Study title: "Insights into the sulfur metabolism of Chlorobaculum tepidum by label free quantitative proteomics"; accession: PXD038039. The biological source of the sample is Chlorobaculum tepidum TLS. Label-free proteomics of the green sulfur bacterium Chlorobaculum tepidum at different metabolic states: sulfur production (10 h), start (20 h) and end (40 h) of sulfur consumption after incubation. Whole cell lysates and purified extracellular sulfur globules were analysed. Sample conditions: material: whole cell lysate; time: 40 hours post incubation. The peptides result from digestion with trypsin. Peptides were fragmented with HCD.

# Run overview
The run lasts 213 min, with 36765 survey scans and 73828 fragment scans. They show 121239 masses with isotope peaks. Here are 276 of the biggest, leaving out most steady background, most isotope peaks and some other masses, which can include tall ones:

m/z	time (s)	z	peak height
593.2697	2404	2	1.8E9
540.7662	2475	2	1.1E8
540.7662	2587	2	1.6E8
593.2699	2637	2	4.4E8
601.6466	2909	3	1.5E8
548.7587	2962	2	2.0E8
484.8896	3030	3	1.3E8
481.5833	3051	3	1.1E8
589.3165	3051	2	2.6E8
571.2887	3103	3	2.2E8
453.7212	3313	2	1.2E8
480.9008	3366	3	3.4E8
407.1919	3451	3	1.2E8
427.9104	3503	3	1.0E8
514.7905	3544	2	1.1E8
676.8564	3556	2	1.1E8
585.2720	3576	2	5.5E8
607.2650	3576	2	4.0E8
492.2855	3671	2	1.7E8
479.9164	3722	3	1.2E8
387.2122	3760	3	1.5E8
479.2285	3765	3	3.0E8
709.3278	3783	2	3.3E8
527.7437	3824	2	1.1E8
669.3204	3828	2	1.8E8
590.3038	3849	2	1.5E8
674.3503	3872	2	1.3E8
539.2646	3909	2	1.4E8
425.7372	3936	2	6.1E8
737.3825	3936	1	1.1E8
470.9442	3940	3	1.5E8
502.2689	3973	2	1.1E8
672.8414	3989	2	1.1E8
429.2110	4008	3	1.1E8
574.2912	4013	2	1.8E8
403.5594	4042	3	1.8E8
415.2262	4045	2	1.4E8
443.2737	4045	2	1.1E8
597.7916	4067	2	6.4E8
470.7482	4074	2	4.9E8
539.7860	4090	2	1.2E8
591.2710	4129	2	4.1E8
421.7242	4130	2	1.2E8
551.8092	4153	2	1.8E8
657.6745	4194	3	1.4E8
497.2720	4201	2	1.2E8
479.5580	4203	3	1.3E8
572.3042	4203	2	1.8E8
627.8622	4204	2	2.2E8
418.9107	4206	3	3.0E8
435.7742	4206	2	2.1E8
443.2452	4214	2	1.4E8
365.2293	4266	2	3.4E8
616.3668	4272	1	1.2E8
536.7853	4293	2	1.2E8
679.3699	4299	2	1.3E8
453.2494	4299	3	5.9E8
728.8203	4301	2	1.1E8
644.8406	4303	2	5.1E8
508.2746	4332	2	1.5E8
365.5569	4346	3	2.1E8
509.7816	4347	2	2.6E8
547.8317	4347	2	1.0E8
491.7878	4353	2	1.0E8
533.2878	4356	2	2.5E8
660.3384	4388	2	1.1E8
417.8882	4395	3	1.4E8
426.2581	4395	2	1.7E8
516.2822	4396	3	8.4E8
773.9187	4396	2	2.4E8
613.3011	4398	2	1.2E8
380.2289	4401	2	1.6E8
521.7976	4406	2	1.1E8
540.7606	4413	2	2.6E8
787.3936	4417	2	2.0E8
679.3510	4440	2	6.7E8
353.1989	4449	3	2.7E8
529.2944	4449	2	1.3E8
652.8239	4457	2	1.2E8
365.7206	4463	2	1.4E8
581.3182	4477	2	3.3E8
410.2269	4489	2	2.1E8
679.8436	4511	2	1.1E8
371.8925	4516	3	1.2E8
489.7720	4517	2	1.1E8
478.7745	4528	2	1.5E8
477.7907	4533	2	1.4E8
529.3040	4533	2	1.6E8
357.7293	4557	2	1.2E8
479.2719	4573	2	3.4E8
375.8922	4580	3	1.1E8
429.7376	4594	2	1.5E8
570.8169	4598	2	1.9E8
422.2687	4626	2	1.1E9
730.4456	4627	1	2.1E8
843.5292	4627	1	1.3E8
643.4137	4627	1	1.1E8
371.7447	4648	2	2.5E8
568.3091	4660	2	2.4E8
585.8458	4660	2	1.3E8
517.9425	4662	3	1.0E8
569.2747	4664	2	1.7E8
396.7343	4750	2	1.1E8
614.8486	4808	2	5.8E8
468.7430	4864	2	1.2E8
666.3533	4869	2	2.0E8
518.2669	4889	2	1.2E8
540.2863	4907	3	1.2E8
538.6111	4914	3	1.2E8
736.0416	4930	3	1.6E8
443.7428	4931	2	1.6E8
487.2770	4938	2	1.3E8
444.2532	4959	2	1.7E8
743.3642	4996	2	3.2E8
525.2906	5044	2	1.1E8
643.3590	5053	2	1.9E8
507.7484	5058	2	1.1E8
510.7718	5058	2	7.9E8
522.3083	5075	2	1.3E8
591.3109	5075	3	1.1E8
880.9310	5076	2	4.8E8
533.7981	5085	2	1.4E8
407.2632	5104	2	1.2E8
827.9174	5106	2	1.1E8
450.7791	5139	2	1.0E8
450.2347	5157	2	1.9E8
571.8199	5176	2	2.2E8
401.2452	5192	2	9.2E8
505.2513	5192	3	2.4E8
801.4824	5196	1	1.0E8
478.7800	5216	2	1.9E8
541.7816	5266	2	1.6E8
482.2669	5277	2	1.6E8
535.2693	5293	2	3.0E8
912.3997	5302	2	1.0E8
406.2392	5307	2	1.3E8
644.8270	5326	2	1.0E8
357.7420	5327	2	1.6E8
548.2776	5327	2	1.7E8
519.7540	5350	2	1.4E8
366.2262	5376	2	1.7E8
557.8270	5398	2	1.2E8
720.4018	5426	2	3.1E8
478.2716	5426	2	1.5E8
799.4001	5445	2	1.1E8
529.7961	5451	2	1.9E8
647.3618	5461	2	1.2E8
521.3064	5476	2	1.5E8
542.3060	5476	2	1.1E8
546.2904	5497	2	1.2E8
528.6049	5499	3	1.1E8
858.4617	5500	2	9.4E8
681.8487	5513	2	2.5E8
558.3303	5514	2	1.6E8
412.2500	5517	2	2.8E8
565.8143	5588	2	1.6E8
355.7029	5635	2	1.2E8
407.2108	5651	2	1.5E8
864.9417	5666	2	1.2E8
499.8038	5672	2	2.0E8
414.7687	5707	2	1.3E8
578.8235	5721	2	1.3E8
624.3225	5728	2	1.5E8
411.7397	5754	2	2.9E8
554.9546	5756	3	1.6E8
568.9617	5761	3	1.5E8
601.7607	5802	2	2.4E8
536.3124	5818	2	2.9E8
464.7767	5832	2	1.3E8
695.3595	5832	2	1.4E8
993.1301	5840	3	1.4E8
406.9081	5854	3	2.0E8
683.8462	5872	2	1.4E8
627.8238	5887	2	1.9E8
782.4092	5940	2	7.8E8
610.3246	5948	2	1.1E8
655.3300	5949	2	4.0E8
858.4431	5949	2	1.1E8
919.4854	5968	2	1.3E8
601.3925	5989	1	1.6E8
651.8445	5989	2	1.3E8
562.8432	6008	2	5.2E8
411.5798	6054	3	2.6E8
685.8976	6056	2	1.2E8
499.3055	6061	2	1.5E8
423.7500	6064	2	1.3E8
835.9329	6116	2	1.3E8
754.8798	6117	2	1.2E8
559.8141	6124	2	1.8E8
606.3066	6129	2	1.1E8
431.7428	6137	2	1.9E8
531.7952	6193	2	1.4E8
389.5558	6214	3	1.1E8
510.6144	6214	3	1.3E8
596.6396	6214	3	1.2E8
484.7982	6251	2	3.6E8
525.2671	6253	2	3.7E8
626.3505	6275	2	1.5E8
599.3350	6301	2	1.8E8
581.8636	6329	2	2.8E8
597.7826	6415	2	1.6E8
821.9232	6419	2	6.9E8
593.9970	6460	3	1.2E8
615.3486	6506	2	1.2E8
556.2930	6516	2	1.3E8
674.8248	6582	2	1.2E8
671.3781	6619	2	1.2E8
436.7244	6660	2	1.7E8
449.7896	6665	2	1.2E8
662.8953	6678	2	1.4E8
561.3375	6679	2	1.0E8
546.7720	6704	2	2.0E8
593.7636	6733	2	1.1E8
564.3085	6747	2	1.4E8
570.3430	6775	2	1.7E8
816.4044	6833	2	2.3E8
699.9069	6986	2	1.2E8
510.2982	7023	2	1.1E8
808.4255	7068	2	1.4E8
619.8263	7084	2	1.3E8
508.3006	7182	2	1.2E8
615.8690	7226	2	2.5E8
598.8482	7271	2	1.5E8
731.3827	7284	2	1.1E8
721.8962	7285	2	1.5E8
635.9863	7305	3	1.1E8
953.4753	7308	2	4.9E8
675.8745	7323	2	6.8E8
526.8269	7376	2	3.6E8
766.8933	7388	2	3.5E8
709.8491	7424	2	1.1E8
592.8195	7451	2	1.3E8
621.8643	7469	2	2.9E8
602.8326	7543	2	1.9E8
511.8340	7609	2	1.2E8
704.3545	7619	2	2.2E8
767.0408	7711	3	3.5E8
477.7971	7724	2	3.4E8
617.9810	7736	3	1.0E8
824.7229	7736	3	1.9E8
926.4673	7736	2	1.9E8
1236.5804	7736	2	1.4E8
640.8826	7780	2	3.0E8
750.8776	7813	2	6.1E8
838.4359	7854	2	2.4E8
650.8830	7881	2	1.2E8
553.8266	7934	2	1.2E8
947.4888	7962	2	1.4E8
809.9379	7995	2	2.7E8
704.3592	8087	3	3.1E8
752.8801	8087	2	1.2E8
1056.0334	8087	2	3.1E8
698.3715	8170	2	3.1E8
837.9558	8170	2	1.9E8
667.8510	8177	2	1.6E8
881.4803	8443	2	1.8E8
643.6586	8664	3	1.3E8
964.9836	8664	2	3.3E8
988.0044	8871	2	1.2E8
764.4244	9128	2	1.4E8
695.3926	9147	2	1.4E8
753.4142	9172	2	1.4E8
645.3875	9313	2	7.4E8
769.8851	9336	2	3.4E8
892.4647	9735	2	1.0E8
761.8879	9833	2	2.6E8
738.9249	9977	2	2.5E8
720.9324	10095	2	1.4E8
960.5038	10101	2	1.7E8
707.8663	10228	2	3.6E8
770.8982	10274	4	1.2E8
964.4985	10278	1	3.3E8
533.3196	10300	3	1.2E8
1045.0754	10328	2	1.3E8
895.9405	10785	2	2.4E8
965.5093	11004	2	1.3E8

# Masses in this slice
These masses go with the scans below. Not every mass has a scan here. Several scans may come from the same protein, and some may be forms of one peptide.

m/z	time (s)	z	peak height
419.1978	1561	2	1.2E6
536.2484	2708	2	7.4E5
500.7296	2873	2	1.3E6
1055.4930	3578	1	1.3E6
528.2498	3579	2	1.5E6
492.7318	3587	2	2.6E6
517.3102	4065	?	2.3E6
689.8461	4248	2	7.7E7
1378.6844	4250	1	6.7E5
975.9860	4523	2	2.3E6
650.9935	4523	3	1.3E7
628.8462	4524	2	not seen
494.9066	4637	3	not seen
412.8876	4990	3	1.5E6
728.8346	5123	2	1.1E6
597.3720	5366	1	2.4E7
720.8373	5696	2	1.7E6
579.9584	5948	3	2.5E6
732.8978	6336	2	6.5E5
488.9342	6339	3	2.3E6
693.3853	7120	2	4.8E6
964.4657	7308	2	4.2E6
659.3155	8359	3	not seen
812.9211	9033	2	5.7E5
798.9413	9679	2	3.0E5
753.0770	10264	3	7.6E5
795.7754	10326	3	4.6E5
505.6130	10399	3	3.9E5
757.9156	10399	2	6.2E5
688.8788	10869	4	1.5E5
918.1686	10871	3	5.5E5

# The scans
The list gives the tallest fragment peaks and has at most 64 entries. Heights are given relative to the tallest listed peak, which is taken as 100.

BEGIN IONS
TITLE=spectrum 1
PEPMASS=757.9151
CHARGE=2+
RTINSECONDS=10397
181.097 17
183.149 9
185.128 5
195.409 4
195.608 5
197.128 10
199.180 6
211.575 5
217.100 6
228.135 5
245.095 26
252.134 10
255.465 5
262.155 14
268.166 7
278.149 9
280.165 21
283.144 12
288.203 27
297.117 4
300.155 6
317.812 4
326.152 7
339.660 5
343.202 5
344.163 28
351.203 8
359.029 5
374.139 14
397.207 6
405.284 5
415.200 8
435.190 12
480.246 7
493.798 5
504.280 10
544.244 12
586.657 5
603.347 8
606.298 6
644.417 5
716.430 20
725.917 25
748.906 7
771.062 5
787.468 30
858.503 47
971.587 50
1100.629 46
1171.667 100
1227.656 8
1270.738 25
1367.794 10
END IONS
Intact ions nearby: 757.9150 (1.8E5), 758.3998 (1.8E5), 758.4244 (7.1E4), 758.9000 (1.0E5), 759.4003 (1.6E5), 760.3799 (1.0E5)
Peak identities: 1171.667 y11; 971.587 y9; 858.503 y8; 1100.629 y10; 787.468 y7; 344.163 b3; 288.203 y2; 245.095 b2; 1270.738 y12; 725.917 precursor-CH4SO++; 280.165 b3-CH4SO; 716.430 y6; 181.097 b2-CH4SO; 544.244 b5; 197.128 internal PV; 504.280 y4; 1367.794 y13; 603.347 y5; 351.203 b4-CH4SO; 415.200 b4; 748.906 precursor-H2O++; 268.166 internal PVA; 326.152 b3-H2O; 480.246 b5-CH4SO; 300.155 internal VAE; 397.207 internal PVAE; 217.100 a2; 185.128 internal LA
Shortlist:
1. M[+15.9949]PVAELAALVSEIR [99%]
From: Putative pyrophosphorylase ModD (modD, Q8KF78)

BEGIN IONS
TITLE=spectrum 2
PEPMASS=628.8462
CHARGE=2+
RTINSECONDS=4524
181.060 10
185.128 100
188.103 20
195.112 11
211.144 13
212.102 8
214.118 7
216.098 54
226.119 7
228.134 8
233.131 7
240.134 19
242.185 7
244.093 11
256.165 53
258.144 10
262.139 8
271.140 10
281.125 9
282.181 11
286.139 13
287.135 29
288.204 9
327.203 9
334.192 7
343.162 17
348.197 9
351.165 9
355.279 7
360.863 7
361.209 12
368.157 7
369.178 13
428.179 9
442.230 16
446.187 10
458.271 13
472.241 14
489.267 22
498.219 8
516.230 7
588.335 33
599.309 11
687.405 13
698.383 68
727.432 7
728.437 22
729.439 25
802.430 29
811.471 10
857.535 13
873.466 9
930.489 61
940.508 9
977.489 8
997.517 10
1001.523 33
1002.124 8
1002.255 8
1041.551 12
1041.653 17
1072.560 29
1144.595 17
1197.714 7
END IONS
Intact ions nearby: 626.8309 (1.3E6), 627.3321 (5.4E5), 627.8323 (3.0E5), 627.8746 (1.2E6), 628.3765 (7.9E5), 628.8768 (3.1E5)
Peak identities: 185.128 b2; 930.489 y9; 256.165 b3; 588.335 y5; 1001.523 y10; 802.430 y7; 1072.560 y11; 489.267 y4; 343.162 internal QVD; 442.230 internal DVVQ; 472.241 y4-NH3; 286.139 internal ADV; 687.405 y6; 361.209 y3; 244.093 internal GAD; 271.140 internal AAAG; 327.203 b4; 873.466 y8; 262.139 y2; 214.118 internal AAA
Shortlist:
1. IAAAGADVVQVDK [99%]
From: Putative pyrophosphorylase ModD (modD, Q8KF78)

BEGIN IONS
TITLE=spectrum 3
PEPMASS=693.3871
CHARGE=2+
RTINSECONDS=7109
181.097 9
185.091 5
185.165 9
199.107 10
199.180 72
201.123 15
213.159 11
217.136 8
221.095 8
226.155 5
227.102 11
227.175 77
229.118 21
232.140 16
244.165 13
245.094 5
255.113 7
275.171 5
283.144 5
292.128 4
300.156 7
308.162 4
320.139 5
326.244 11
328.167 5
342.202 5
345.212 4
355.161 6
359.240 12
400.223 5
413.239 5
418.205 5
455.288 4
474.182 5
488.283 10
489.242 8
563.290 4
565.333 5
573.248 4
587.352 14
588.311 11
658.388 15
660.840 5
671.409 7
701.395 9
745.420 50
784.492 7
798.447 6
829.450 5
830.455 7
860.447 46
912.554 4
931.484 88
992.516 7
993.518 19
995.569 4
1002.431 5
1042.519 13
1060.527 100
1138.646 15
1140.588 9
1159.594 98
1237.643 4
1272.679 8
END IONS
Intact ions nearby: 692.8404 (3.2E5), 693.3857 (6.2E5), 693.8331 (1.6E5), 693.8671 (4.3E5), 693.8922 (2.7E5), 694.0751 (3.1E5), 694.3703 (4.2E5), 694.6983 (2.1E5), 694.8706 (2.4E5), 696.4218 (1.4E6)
Peak identities: 1060.527 y10; 1159.594 y11; 931.484 y9; 227.175 b2; 199.180 a2; 745.420 y7; 860.447 y8; 229.118 internal VE; 201.123 internal VE-CO; 658.388 y6; 587.352 y5; 1042.519 y10-H2O; 359.240 y3; 213.159 internal LV; 326.244 b3; 488.283 y4; 185.165 internal LV-CO; 1272.679 y12; 300.156 internal VEA; 413.239 internal LVEA; 342.202 internal LVE; 455.288 b4
Shortlist:
1. ILVEADSAVEALR [99%]
From: Putative pyrophosphorylase ModD (modD, Q8KF78)
Probably co-isolated: M[+15.9949]PFYQIVAADGR (2+), giving 232.140 y2; 245.094 b2; 418.205 y4; 489.242 y5; 588.311 y6; 701.395 y7; 829.450 y8; 992.516 y9

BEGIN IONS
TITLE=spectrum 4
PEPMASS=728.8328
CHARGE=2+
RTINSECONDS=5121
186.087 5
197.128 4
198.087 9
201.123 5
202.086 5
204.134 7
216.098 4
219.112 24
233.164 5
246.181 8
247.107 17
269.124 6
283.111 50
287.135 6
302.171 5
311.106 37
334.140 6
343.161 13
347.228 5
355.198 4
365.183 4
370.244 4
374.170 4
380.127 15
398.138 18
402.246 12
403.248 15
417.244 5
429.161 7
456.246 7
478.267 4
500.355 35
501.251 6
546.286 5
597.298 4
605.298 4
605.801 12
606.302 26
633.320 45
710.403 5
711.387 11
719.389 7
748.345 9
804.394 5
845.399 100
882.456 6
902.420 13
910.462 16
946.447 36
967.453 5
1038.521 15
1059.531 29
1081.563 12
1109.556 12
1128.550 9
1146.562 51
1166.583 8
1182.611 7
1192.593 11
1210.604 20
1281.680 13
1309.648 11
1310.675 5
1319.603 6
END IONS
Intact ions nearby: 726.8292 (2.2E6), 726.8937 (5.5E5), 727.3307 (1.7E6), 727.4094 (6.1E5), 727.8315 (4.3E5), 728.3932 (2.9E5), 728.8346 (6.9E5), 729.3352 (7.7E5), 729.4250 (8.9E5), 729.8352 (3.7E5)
Peak identities: 845.399 y7; 1146.562 y10; 283.111 a2; 633.320 y5; 311.106 b2; 946.447 y8; 1059.531 y9; 398.138 b3; 247.107 b2-CH4SO; 380.127 b3-H2O; 1128.550 y10-H2O; 748.345 y6; 429.161 internal PDSE; 287.135 y2-NH3; 334.140 b3-CH4SO; 546.286 y4; 302.171 internal SLT; 201.123 internal SL; 417.244 y3
Shortlist:
1. M[+15.9949]YSLTPDSEIER [99%]
From: Putative pyrophosphorylase ModD (modD, Q8KF78)

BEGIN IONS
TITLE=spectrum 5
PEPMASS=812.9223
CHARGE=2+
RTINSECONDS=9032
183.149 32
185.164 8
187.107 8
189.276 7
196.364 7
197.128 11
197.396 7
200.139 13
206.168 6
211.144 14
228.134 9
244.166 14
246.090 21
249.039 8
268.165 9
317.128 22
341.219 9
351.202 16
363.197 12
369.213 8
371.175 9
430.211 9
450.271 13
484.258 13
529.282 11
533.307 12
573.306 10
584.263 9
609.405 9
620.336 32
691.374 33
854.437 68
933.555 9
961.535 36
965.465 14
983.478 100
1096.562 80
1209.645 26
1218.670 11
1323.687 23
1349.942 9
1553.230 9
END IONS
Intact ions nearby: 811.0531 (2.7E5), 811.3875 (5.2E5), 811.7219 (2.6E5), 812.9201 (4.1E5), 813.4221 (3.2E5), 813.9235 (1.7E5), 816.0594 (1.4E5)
Peak identities: 983.478 y9; 1096.562 y10; 854.437 y8; 691.374 y7; 620.336 y6; 1209.645 y11; 1323.687 y12; 317.128 internal AMN; 246.090 internal MN; 965.465 y9-H2O; 200.139 internal NL-CO; 363.197 y3; 533.307 y5; 529.282 b5; 430.211 internal AMNL; 341.219 internal NLL; 228.134 internal NL
Shortlist:
1. VAMNLLEYASGISTR [99%]
From: Putative pyrophosphorylase ModD (modD, Q8KF78)

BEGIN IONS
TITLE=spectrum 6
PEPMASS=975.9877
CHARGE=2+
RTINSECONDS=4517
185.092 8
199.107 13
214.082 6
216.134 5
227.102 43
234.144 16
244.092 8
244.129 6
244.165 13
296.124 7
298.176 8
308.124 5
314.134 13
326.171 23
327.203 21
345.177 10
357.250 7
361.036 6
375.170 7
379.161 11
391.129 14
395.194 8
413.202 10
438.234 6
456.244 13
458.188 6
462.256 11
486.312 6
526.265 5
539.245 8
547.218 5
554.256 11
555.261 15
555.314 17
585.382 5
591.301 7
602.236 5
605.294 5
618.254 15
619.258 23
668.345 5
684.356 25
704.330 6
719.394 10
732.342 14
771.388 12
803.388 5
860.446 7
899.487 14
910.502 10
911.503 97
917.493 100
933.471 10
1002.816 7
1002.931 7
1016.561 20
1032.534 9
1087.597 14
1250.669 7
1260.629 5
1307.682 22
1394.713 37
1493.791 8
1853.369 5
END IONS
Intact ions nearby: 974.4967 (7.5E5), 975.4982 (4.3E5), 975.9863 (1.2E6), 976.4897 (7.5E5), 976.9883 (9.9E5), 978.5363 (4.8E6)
Peak identities: 917.493 y8; 1394.713 y13; 684.356 internal PTKEVE; 326.171 internal PEV; 1307.682 y12; 327.203 internal PTK; 1016.561 y9; 555.314 internal PTKEV; 234.144 y2; 1087.597 y10; 899.487 y8-H2O; 314.134 internal SPE; 456.244 internal PTKE; 379.161 internal SGYA; 462.256 y4; 719.394 y6; 413.202 internal SPEV; 345.177 y3-H2O; 539.245 b6-H2O; 298.176 internal VPT; 1493.791 y14; 296.124 internal SPE-H2O; 1250.669 y11; 591.301 y5; 860.446 y16++; 244.129 internal VSG; 214.082 b3-H2O; 458.188 b5; 216.134 y2-H2O; 308.124 internal SGY
Shortlist:
1. GSSPEVSGYAVPTKEVESK [99%]
From: Bacteriochlorophyll c-binding protein (csmA, P0A314)

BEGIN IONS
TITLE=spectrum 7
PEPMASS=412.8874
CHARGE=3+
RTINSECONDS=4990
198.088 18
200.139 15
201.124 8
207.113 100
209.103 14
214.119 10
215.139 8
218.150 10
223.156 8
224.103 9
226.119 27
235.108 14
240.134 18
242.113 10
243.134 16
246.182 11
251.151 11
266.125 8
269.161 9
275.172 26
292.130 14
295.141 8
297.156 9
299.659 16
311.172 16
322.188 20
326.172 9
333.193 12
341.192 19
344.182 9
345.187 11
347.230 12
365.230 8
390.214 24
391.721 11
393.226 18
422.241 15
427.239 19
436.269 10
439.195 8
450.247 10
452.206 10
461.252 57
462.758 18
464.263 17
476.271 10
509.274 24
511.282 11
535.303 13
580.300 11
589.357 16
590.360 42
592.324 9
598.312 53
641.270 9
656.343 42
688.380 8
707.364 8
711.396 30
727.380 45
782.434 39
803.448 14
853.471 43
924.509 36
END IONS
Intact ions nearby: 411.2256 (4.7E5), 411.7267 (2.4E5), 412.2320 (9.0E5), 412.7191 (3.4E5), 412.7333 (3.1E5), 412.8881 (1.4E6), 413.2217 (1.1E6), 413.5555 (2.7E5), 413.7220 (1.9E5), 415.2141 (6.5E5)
Peak identities: 461.252 y4; 598.312 y5; 853.471 y8; 782.434 y7; 924.509 y9; 711.396 y6; 226.119 internal GPA; 390.214 y3; 322.188 internal ALH; 427.239 y8++; 341.192 y10+++; 240.134 internal PAA; 462.758 y9++; 393.226 internal AALH; 198.088 b3-H2O; 311.172 internal PAAA; 299.659 y5++; 333.193 y2; 391.721 y7++; 511.282 y10++; 214.119 internal AAA; 452.206 internal HAGW; 242.113 internal SGP; 297.156 internal GPAA; 224.103 internal SGP-H2O; 266.125 internal HAG; 295.141 b4-H2O
Shortlist:
1. ASGPAAALHAGWK [99%]
From: Putative pyrophosphorylase ModD (modD, Q8KF78)

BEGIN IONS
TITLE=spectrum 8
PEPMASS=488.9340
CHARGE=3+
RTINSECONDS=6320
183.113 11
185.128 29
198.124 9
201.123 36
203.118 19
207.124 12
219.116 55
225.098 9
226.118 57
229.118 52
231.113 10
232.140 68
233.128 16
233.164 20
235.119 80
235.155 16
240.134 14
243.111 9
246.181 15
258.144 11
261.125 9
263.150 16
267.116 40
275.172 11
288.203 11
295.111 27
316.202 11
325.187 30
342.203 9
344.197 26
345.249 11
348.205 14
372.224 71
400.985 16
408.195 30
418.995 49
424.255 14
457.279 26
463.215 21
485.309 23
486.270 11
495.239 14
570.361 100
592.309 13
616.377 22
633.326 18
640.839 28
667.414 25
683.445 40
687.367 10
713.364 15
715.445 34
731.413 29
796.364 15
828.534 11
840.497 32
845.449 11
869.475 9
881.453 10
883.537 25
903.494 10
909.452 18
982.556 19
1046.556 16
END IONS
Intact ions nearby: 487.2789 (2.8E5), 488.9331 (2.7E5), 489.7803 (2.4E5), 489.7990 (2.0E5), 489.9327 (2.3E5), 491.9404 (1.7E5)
Peak identities: 372.224 y3; 185.128 b2; 640.839 y11++; 485.309 y4; 982.556 y9-CH4SO; 1046.556 y9; 592.309 y10++; 275.172 y2; 258.144 y2-NH3; 687.367 y6; 869.475 y8-CH4SO
Shortlist:
1. ALPHLM[+15.9949]VSDLPQK [90%]
From: Glutamate racemase (murI, Q8KFN8)
Probably co-isolated: M[+15.9949]FLPQVVK (2+), giving 246.181 y2; 295.111 b2; 345.249 y3; 408.195 b3; 570.361 y5; 683.445 y6

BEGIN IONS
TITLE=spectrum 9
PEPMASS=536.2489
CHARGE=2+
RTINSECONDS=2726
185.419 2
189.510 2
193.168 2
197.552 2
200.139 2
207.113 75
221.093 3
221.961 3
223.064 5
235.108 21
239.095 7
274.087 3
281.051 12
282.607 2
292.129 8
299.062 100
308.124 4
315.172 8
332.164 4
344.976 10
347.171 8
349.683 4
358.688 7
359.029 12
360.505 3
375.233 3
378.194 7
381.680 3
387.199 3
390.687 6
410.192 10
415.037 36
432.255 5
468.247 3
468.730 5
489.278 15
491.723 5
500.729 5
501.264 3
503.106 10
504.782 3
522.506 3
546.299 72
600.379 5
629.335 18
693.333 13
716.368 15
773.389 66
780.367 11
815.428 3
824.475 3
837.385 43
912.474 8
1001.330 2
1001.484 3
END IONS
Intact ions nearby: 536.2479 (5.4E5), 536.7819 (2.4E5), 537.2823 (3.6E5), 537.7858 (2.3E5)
Peak identities: 207.113 a2; 546.299 y6; 773.389 y9-CH4SO; 837.385 y9; 235.108 b2; 629.335 y7-CH4SO; 489.278 y5; 716.368 y8-CH4SO; 693.333 y7; 780.367 y8; 410.192 y9-H2O++; 315.172 y7-CH4SO++; 347.171 y7++; 292.129 b3; 358.688 y8-CH4SO++; 390.687 y8++; 432.255 y4; 500.729 y10++; 468.730 y10-CH4SO++; 491.723 y10-H2O++; 308.124 internal YGS; 381.680 y8-H2O++; 221.093 internal YG; 375.233 y3
Shortlist:
1. AYGSM[+15.9949]GGGSLR [99%]
From: Bacteriochlorophyll c-binding protein (csmA, P0A314)

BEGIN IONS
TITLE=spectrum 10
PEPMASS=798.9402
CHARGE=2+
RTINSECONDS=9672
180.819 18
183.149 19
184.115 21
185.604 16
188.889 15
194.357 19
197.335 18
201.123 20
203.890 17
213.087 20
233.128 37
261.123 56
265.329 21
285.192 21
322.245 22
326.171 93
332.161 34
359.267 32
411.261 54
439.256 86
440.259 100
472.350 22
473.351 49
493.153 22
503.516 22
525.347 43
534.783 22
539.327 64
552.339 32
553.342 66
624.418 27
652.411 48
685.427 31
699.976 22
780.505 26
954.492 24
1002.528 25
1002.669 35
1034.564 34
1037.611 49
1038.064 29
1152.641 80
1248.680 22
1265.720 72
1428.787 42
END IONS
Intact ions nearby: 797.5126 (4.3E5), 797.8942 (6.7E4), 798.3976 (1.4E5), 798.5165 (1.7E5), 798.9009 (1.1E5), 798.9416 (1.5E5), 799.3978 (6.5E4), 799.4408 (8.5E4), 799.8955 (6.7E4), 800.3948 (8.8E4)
Peak identities: -
Shortlist: no confident match

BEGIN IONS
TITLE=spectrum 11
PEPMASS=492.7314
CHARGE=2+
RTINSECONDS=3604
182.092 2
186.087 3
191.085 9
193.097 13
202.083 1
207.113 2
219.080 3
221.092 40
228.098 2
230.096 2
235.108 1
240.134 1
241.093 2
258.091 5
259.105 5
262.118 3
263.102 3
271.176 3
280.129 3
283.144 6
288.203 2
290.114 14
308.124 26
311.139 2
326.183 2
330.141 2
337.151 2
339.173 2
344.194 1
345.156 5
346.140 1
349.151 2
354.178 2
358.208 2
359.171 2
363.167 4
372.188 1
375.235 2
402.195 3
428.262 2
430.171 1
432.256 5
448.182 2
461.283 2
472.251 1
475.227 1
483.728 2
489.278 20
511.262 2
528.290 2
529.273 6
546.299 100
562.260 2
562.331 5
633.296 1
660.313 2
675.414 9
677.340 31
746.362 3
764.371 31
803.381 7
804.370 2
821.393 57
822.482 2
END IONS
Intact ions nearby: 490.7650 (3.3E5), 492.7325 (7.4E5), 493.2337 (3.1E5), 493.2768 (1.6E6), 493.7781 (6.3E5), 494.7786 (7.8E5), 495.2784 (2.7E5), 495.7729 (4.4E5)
Against scan 9, this peptide measures about 87.04 Da lighter. Recurring here: that scan's y3, y4, y5 and y6.
Peak identities: 546.299 y6; 821.393 y9; 221.092 b2; 764.371 y8; 677.340 y7; 308.124 b3; 489.278 y5; 290.114 b3-H2O; 193.097 a2; 191.085 internal SM-CO; 803.381 y9-H2O; 529.273 y6-NH3; 432.256 y4; 259.105 internal GGGS; 271.176 y2-NH3; 280.129 a3; 746.362 y8-H2O; 402.195 y9-H2O++; 219.080 internal SM; 804.370 y9-NH3; 288.203 y2; 528.290 y6-H2O; 483.728 precursor-H2O++; 375.235 y3; 339.173 y7++; 358.208 y3-NH3; 660.313 y7-NH3; 472.251 y5-NH3; 202.083 internal GGS
Shortlist:
1. YGSMGGGSLR [99%]
From: Bacteriochlorophyll c-binding protein (csmA, P0A314)

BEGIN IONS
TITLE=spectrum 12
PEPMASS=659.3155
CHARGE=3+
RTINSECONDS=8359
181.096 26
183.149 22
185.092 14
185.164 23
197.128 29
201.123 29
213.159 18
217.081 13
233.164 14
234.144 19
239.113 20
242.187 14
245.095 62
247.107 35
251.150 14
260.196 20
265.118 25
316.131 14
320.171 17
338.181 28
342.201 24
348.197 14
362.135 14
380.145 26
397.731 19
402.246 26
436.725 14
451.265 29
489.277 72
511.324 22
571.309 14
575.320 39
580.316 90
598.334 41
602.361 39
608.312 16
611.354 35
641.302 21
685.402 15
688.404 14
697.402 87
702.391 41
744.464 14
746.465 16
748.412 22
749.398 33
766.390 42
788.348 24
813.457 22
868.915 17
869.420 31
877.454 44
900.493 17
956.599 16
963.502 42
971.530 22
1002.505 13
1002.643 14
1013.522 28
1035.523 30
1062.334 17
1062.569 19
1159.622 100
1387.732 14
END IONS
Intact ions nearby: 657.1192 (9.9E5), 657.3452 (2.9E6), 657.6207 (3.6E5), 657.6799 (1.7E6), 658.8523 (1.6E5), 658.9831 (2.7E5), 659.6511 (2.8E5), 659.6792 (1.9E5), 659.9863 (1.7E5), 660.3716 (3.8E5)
Peak identities: -
Shortlist: unassigned
Part of the spectrum fits: VTHLFVPM[+15.9949]ASGAM[+15.9949]ISGIGR (3+), giving 201.123 b2; 338.181 b3; 402.246 y4; 451.265 b4; 489.277 y5; 598.334 b5; 602.361 y6; 697.402 b6; 749.398 y7; 877.454 y9; 1035.523 y11

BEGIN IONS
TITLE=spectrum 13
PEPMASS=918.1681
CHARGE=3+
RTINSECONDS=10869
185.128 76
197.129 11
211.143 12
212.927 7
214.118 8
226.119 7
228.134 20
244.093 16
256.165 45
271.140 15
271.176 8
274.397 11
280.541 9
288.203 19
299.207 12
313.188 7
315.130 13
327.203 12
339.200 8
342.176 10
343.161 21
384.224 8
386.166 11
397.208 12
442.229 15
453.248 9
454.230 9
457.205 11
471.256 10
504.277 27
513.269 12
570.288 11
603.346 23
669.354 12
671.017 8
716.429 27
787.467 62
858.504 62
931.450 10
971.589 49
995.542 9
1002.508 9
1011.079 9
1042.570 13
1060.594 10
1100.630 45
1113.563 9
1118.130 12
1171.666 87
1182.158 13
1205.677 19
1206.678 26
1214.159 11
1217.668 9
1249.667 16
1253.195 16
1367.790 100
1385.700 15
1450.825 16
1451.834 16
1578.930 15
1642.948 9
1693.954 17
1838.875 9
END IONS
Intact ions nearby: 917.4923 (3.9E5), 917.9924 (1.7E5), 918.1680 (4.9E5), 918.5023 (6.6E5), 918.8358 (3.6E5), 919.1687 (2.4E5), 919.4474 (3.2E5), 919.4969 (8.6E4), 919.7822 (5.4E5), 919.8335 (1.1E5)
Compared with scan 1, the neutral mass is about 1237.67 Da heavier. The peaks in common include that scan's y5, y6, y7, y8, y9, y10, y11 and y13.
Peak identities: 1367.790 y13; 1171.666 y11; 185.128 b2; 858.504 y8; 787.467 y7; 971.589 y9; 256.165 b3; 1100.630 y10; 504.277 y4; 716.429 y6; 603.346 y5; 343.161 internal QVD; 228.134 internal VQ; 288.203 y2; 1693.954 y16-CH4SO; 1451.834 y14-CH4SO iso1; 244.093 internal GAD; 1450.825 y14-CH4SO; 442.229 internal DVVQ; 271.140 internal AAAG; 1385.700 b14; 1578.930 y15-CH4SO; 315.130 internal AGAD; 1042.570 y19++; 327.203 b4; 397.208 internal PVAE; 299.207 a4; 669.354 b8; 197.129 internal PV; 570.288 b7; 471.256 internal QVDK; 214.118 internal AAA; 271.176 y2-NH3; 384.224 b5
Shortlist:
1. IAAAGADVVQVDKM[+15.9949]PVAELAALVSEIR [99%]
From: Putative pyrophosphorylase ModD (modD, Q8KF78)

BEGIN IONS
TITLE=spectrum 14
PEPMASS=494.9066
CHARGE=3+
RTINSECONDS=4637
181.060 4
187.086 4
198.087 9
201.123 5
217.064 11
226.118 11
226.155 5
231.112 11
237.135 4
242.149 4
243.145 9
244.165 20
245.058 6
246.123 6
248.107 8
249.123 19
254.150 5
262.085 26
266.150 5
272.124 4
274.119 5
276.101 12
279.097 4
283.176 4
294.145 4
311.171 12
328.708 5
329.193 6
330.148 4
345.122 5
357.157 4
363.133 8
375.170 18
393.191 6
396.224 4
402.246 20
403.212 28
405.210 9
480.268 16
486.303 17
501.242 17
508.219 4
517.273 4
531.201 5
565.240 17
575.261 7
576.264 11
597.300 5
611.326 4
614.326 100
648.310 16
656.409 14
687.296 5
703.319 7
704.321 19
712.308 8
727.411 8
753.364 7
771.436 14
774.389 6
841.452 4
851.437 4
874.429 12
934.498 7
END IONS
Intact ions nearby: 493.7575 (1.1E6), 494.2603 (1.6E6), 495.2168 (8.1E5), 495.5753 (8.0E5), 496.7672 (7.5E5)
Peak identities: 244.165 y2; 486.303 y4; 656.409 y6; 771.436 y7; 276.101 b2; 248.107 a2; 363.133 b3; 934.498 y8; 226.155 y2-H2O; 345.122 b3-H2O; 328.708 y6++; 531.201 b4-H2O
Shortlist:
1. M[+15.9949]QSWYDGLNKPK [99%]
From: CrtK protein (crtK-1, Q8KEI1)

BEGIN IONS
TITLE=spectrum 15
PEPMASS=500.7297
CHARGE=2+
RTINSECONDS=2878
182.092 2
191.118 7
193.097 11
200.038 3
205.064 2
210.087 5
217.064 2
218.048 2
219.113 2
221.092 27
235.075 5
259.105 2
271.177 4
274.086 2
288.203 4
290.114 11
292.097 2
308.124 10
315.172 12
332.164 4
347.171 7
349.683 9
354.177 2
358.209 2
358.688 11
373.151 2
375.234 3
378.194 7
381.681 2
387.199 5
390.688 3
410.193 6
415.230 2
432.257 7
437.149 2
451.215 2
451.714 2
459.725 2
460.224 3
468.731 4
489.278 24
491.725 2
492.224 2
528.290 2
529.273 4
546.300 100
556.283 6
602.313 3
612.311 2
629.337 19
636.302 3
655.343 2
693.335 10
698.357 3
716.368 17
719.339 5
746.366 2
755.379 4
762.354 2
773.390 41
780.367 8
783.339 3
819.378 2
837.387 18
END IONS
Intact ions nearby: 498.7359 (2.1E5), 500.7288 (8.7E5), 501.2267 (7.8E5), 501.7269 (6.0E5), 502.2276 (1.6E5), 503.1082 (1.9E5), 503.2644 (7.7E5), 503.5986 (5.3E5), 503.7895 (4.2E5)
Against scan 11, this peptide measures about 16.00 Da heavier. The peaks in common include that scan's b2, b3, y2, y3, y4, y5 and y6. Shifted by that mass, divided by the ion's charge: that scan's y7 to 693.335, y7++ to 347.171, y8 to 780.367, y9 to 837.387.
Peak identities: 546.300 y6; 773.390 y9-CH4SO; 221.092 b2; 489.278 y5; 629.337 y7-CH4SO; 837.387 y9; 716.368 y8-CH4SO; 315.172 y7-CH4SO++; 193.097 a2; 290.114 b3-H2O; 358.688 y8-CH4SO++; 308.124 b3; 693.335 y7; 780.367 y8; 432.257 y4; 347.171 y7++; 410.193 y9-H2O++; 235.075 internal SM[+15.9949]; 468.731 precursor-CH4SO++; 288.203 y2; 529.273 y6-NH3; 271.177 y2-NH3; 390.688 y8++; 375.234 y3; 274.086 internal GSM[+15.9949]-H2O; 217.064 internal SM[+15.9949]-H2O; 492.224 precursor-H2O++ iso1; 381.681 y8-H2O++; 292.097 internal GSM[+15.9949]; 205.064 internal M[+15.9949]G; 259.105 internal GGGS; 437.149 b4-H2O; 528.290 y6-H2O; 819.378 y9-H2O; 491.725 precursor-H2O++; 415.230 y4-NH3; 358.209 y3-NH3; 762.354 y8-H2O
Shortlist:
1. YGSM[+15.9949]GGGSLR [99%]
From: Bacteriochlorophyll c-binding protein (csmA, P0A314)

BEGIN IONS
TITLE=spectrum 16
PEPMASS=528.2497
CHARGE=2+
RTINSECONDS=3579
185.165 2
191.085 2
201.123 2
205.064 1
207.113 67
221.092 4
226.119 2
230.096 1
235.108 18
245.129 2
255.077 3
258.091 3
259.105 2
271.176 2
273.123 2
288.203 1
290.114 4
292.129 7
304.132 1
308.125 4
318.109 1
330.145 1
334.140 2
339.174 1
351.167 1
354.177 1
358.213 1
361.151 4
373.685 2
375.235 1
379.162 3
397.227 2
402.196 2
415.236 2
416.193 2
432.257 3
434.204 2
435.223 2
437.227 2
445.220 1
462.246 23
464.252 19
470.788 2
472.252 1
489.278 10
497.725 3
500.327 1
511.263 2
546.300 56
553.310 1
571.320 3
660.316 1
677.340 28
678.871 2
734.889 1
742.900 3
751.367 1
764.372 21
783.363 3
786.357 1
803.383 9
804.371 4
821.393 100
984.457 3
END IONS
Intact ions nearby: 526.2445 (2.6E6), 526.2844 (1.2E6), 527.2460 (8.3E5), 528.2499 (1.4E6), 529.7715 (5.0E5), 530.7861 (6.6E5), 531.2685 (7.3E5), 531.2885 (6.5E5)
Compared with scan 9, this peptide measures about 16.00 Da lighter. The peaks in common include that scan's b2, b3, y3, y4, y5 and y6. Shifted by that mass, divided by the ion's charge: scan 9's y7 to 677.340, y7++ to 339.174, y8 to 764.372, y9 to 821.393.
Peak identities: 821.393 y9; 207.113 a2; 546.300 y6; 677.340 y7; 764.372 y8; 235.108 b2; 489.278 y5; 803.383 y9-H2O; 292.129 b3; 221.092 internal YG; 308.125 internal YGS; 290.114 internal YGS-H2O; 361.151 b4-H2O; 804.371 y9-NH3; 984.457 y10; 379.162 b4; 432.257 y4; 402.196 y9-H2O++; 271.176 y2-NH3; 201.123 internal SL; 373.685 y8-H2O++; 259.105 internal GGGS; 288.203 y2; 339.174 y7++; 660.316 y7-NH3; 351.167 a4; 375.235 y3; 472.252 y5-NH3
Shortlist:
1. AYGSMGGGSLR [99%]
From: Bacteriochlorophyll c-binding protein (csmA, P0A314)

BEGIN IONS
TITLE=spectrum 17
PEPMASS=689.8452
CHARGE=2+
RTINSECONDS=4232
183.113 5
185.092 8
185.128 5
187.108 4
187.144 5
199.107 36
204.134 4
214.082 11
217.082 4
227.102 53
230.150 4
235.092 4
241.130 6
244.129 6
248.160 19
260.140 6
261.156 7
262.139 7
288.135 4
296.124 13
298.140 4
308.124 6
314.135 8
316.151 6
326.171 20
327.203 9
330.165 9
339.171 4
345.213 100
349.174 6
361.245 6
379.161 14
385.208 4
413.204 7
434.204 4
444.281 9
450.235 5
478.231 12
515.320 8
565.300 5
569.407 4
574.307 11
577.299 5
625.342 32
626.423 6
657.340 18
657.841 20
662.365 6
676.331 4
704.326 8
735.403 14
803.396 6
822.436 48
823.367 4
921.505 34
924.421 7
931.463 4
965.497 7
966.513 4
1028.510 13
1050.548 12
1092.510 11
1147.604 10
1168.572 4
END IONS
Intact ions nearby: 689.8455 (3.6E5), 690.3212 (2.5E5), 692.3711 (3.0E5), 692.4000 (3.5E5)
Against scan 6, this peptide measures about 572.29 Da lighter. Shifted by that mass: scan 6's y8 to 345.213 (y3 here), y9 to 444.281 (y4 here), y10 to 515.320 (y5 here), y12 to 735.403 (y7 here), y13 to 822.436 (y8 here).
Peak identities: 345.213 y3; 822.436 y8; 921.505 y9; 326.171 internal PEV; 248.160 y2; 379.161 internal SGYA; 735.403 y7; 296.124 internal SPE-H2O; 1050.548 y10; 574.307 y11++; 214.082 b3-H2O; 1147.604 y11; 444.281 y4; 327.203 y3-H2O; 314.135 internal SPE; 515.320 y5; 413.204 internal SPEV; 308.124 internal SGY; 316.151 internal EVS; 244.129 internal VSG; 565.300 y11-H2O++; 298.140 internal EVS-H2O; 230.150 y2-H2O
Shortlist:
1. GSSPEVSGYAVPTK [99%]
From: Bacteriochlorophyll c-binding protein (csmA, P0A314)

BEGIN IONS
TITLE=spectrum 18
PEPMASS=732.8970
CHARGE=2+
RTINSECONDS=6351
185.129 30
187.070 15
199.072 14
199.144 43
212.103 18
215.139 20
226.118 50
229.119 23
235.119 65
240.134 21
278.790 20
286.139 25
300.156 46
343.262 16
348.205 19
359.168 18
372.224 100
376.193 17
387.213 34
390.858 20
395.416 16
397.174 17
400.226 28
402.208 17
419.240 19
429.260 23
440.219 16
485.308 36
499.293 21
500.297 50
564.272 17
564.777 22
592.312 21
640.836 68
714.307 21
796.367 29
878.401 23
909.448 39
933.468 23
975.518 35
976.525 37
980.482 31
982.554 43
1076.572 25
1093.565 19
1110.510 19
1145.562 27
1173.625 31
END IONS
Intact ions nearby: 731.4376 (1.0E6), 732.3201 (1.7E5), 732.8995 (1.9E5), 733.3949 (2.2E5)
Same neutral mass as scan 8, at another charge. The peaks in common include that scan's b2, y3, y4, y10++ and y11++.
Peak identities: 372.224 y3; 640.836 y11++; 982.554 y9-CH4SO; 485.308 y4; 980.482 b9; 185.129 b2; 933.468 y8; 592.312 y10++; 1093.565 b10; 419.240 b4; 348.205 internal LPH
Shortlist:
1. ALPHLM[+15.9949]VSDLPQK [99%]
From: Glutamate racemase (murI, Q8KFN8)

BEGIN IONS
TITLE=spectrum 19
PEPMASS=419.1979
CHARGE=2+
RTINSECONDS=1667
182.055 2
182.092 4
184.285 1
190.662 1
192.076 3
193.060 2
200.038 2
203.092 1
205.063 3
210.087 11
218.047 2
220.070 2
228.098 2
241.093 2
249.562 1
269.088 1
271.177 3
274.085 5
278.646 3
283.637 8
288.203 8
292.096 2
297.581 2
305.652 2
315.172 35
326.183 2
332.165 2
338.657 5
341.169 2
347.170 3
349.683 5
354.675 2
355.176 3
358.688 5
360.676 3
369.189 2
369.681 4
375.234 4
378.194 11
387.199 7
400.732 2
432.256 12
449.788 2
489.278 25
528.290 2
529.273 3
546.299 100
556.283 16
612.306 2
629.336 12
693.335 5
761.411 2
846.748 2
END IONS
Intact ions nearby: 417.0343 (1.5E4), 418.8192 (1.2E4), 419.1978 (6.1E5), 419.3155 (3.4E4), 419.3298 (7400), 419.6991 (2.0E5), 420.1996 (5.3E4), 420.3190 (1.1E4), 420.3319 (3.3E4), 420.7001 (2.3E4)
Against scan 15, the neutral mass is about 163.06 Da lighter. The peaks in common include scan 15's y2, y3, y4, y5, y6, y7 and y7++.
Peak identities: 546.299 y6; 315.172 y7-CH4SO++; 489.278 y5; 629.336 y7-CH4SO; 432.256 y4; 288.203 y2; 387.199 precursor-CH4SO++; 338.657 y7-NH3++; 274.085 b3-H2O; 693.335 y7; 375.234 y3; 529.273 y6-NH3; 271.177 y2-NH3; 205.063 internal M[+15.9949]G; 347.170 y7++; 292.096 b3; 528.290 y6-H2O; 228.098 b3-CH4SO
Shortlist:
1. GSM[+15.9949]GGGSLR [99%]
From: Bacteriochlorophyll c-binding protein (csmA, P0A314)

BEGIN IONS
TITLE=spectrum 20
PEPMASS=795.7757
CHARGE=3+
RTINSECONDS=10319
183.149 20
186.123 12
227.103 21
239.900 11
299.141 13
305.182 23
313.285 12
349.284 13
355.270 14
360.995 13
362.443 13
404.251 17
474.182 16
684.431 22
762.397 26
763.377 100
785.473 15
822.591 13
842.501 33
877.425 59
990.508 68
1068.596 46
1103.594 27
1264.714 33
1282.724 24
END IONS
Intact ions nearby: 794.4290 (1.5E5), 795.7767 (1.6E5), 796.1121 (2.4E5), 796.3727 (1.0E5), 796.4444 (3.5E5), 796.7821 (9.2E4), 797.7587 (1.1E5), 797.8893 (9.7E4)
Peak identities: 990.508 y10; 877.425 y9; 1068.596 b10; 842.501 b8; 1264.714 b12-H2O; 1103.594 y11; 762.397 y8; 1282.724 b12; 305.182 y3; 684.431 b6; 227.103 internal PE; 404.251 y4; 785.473 b7; 355.270 b3
Shortlist:
1. KIIESITGPEITIIDSAEAVASK [99%]
From: Glutamate racemase (murI, Q8KFN8)

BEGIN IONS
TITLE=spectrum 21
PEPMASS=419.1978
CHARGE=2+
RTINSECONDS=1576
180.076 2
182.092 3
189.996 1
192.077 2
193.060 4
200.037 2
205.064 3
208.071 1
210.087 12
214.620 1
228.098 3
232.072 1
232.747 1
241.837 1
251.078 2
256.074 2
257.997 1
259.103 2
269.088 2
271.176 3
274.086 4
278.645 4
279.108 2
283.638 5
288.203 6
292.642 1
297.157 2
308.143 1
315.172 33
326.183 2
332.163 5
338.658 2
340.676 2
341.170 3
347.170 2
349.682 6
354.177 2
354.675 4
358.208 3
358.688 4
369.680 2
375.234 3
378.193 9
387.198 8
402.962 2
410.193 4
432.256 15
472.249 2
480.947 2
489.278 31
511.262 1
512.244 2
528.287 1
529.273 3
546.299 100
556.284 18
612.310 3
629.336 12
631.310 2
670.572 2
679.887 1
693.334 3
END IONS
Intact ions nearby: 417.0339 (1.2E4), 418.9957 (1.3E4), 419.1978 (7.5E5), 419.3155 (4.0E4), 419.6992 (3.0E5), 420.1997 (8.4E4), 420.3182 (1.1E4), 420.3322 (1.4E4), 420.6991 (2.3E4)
Same precursor as scan 19, but 2 min earlier. The peaks in common include that scan's y2, y3, y4, y5, y6, y7 and y7++.
Peak identities: 546.299 y6; 315.172 y7-CH4SO++; 489.278 y5; 432.256 y4; 629.336 y7-CH4SO; 387.198 precursor-CH4SO++; 288.203 y2; 274.086 b3-H2O; 410.193 precursor-H2O++; 375.234 y3; 529.273 y6-NH3; 271.176 y2-NH3; 205.064 internal M[+15.9949]G; 358.208 y3-NH3; 693.334 y7; 228.098 b3-CH4SO; 338.658 y7-NH3++; 259.103 internal GGGS; 472.249 y5-NH3; 347.170 y7++; 528.287 y6-H2O
Shortlist:
1. GSM[+15.9949]GGGSLR [99%]
From: Bacteriochlorophyll c-binding protein (csmA, P0A314)

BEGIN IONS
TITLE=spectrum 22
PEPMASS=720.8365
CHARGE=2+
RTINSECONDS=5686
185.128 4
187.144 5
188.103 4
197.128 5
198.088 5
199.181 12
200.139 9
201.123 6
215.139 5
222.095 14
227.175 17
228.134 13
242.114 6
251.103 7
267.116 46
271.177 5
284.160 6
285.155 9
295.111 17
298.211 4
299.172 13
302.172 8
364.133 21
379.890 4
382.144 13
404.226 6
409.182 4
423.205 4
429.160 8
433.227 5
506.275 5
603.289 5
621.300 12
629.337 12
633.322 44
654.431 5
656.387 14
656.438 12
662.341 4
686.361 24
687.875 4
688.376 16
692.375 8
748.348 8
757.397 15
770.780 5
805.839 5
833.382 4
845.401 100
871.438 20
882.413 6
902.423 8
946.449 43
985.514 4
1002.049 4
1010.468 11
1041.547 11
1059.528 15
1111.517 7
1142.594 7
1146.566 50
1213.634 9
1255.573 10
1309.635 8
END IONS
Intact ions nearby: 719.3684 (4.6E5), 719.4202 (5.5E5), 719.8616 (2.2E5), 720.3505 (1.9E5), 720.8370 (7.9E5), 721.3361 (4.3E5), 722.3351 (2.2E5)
Relative to scan 4, this peptide measures about 15.99 Da lighter. Recurring here: scan 4's y5, y6, y7, y8, y9 and y10. Shifted by that mass: that scan's b2 to 295.111, b3 to 382.144.
Peak identities: 845.401 y7; 1146.566 y10; 267.116 a2; 633.322 y5; 946.449 y8; 364.133 b3-H2O; 295.111 b2; 1059.528 y9; 382.144 b3; 429.160 internal PDSE; 748.348 y6; 302.172 internal SLT; 1309.635 y11; 251.103 internal YS; 201.123 internal SL; 284.160 internal SLT-H2O; 187.144 internal LT-CO; 197.128 internal LT-H2O; 215.139 internal LT; 423.205 y7++
Shortlist:
1. MYSLTPDSEIER [99%]
From: Putative pyrophosphorylase ModD (modD, Q8KF78)
Probably co-isolated: LLATGLNAGPGAATGR (2+), giving 227.175 b2; 298.211 b3; 404.226 y4; 629.337 y7; 686.361 y8; 757.397 y9; 871.438 y10; 1041.547 y12; 1142.594 y13; 1213.634 y14

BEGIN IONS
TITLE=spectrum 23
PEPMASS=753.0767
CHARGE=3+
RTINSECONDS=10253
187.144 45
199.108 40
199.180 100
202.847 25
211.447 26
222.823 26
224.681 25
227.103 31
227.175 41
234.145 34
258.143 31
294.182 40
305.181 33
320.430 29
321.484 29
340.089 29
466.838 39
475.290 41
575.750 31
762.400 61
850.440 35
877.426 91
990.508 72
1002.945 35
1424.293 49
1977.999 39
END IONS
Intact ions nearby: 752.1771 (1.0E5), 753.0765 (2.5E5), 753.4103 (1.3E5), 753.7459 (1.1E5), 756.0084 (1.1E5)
Relative to scan 20, this peptide measures about 128.10 Da lighter. Shared peaks include scan 20's y3, y8, y9 and y10. Shifted by that mass: scan 20's b3 to 227.175 (b2 here).
Peak identities: 199.180 a2; 877.426 y9; 990.508 y10; 762.400 y8; 475.290 y5; 227.175 b2; 199.108 internal PE-CO; 234.145 y2; 305.181 y3; 227.103 internal PE; 258.143 internal VAS
Shortlist:
1. IIESITGPEITIIDSAEAVASK [90%]
From: Glutamate racemase (murI, Q8KFN8)

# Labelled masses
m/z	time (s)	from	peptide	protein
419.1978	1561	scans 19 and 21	GSM[+15.9949]GGGSLR	csmA
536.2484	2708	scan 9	AYGSM[+15.9949]GGGSLR	csmA
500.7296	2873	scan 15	YGSM[+15.9949]GGGSLR	csmA
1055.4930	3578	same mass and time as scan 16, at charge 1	AYGSMGGGSLR	csmA
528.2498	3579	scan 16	AYGSMGGGSLR	csmA
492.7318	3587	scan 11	YGSMGGGSLR	csmA
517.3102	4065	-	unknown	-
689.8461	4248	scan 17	GSSPEVSGYAVPTK	csmA
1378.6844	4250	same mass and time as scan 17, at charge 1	GSSPEVSGYAVPTK	csmA
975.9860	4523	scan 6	GSSPEVSGYAVPTKEVESK	csmA
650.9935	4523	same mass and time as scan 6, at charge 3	GSSPEVSGYAVPTKEVESK	csmA
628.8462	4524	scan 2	IAAAGADVVQVDK	modD
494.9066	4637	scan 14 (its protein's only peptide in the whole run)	M[+15.9949]QSWYDGLNKPK	crtK-1 (rests on one peptide)
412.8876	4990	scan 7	ASGPAAALHAGWK	modD
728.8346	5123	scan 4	M[+15.9949]YSLTPDSEIER	modD
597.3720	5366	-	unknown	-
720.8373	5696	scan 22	MYSLTPDSEIER	modD
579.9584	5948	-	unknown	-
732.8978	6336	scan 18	ALPHLM[+15.9949]VSDLPQK	murI
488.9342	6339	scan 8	ALPHLM[+15.9949]VSDLPQK	murI
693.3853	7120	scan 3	ILVEADSAVEALR	modD
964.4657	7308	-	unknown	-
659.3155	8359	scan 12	unknown	-
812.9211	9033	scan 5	VAMNLLEYASGISTR	modD
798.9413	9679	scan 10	unknown	-
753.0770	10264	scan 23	IIESITGPEITIIDSAEAVASK	murI
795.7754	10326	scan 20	KIIESITGPEITIIDSAEAVASK	murI
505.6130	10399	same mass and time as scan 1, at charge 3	M[+15.9949]PVAELAALVSEIR	modD
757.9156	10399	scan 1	M[+15.9949]PVAELAALVSEIR	modD
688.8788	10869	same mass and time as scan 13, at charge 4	IAAAGADVVQVDKM[+15.9949]PVAELAALVSEIR	modD
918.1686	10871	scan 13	IAAAGADVVQVDKM[+15.9949]PVAELAALVSEIR	modD

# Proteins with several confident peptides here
- Scans 1, 2, 3, 4, 5, 7, 13 and 22: 7 peptides of Putative pyrophosphorylase ModD (modD, Q8KF78). These scans cover residues 1-12, 83-110 and 193-232 of its 285 residues.
- Scans 6, 9, 11, 15, 16, 17, 19 and 21: 5 peptides of Bacteriochlorophyll c-binding protein (csmA, P0A314). These scans cover residues 47-76 of its 79 residues.
- Scans 8, 18, 20 and 23: 3 peptides of Glutamate racemase (murI, Q8KFN8). These scans cover residues 199-221 and 239-251 of its 272 residues.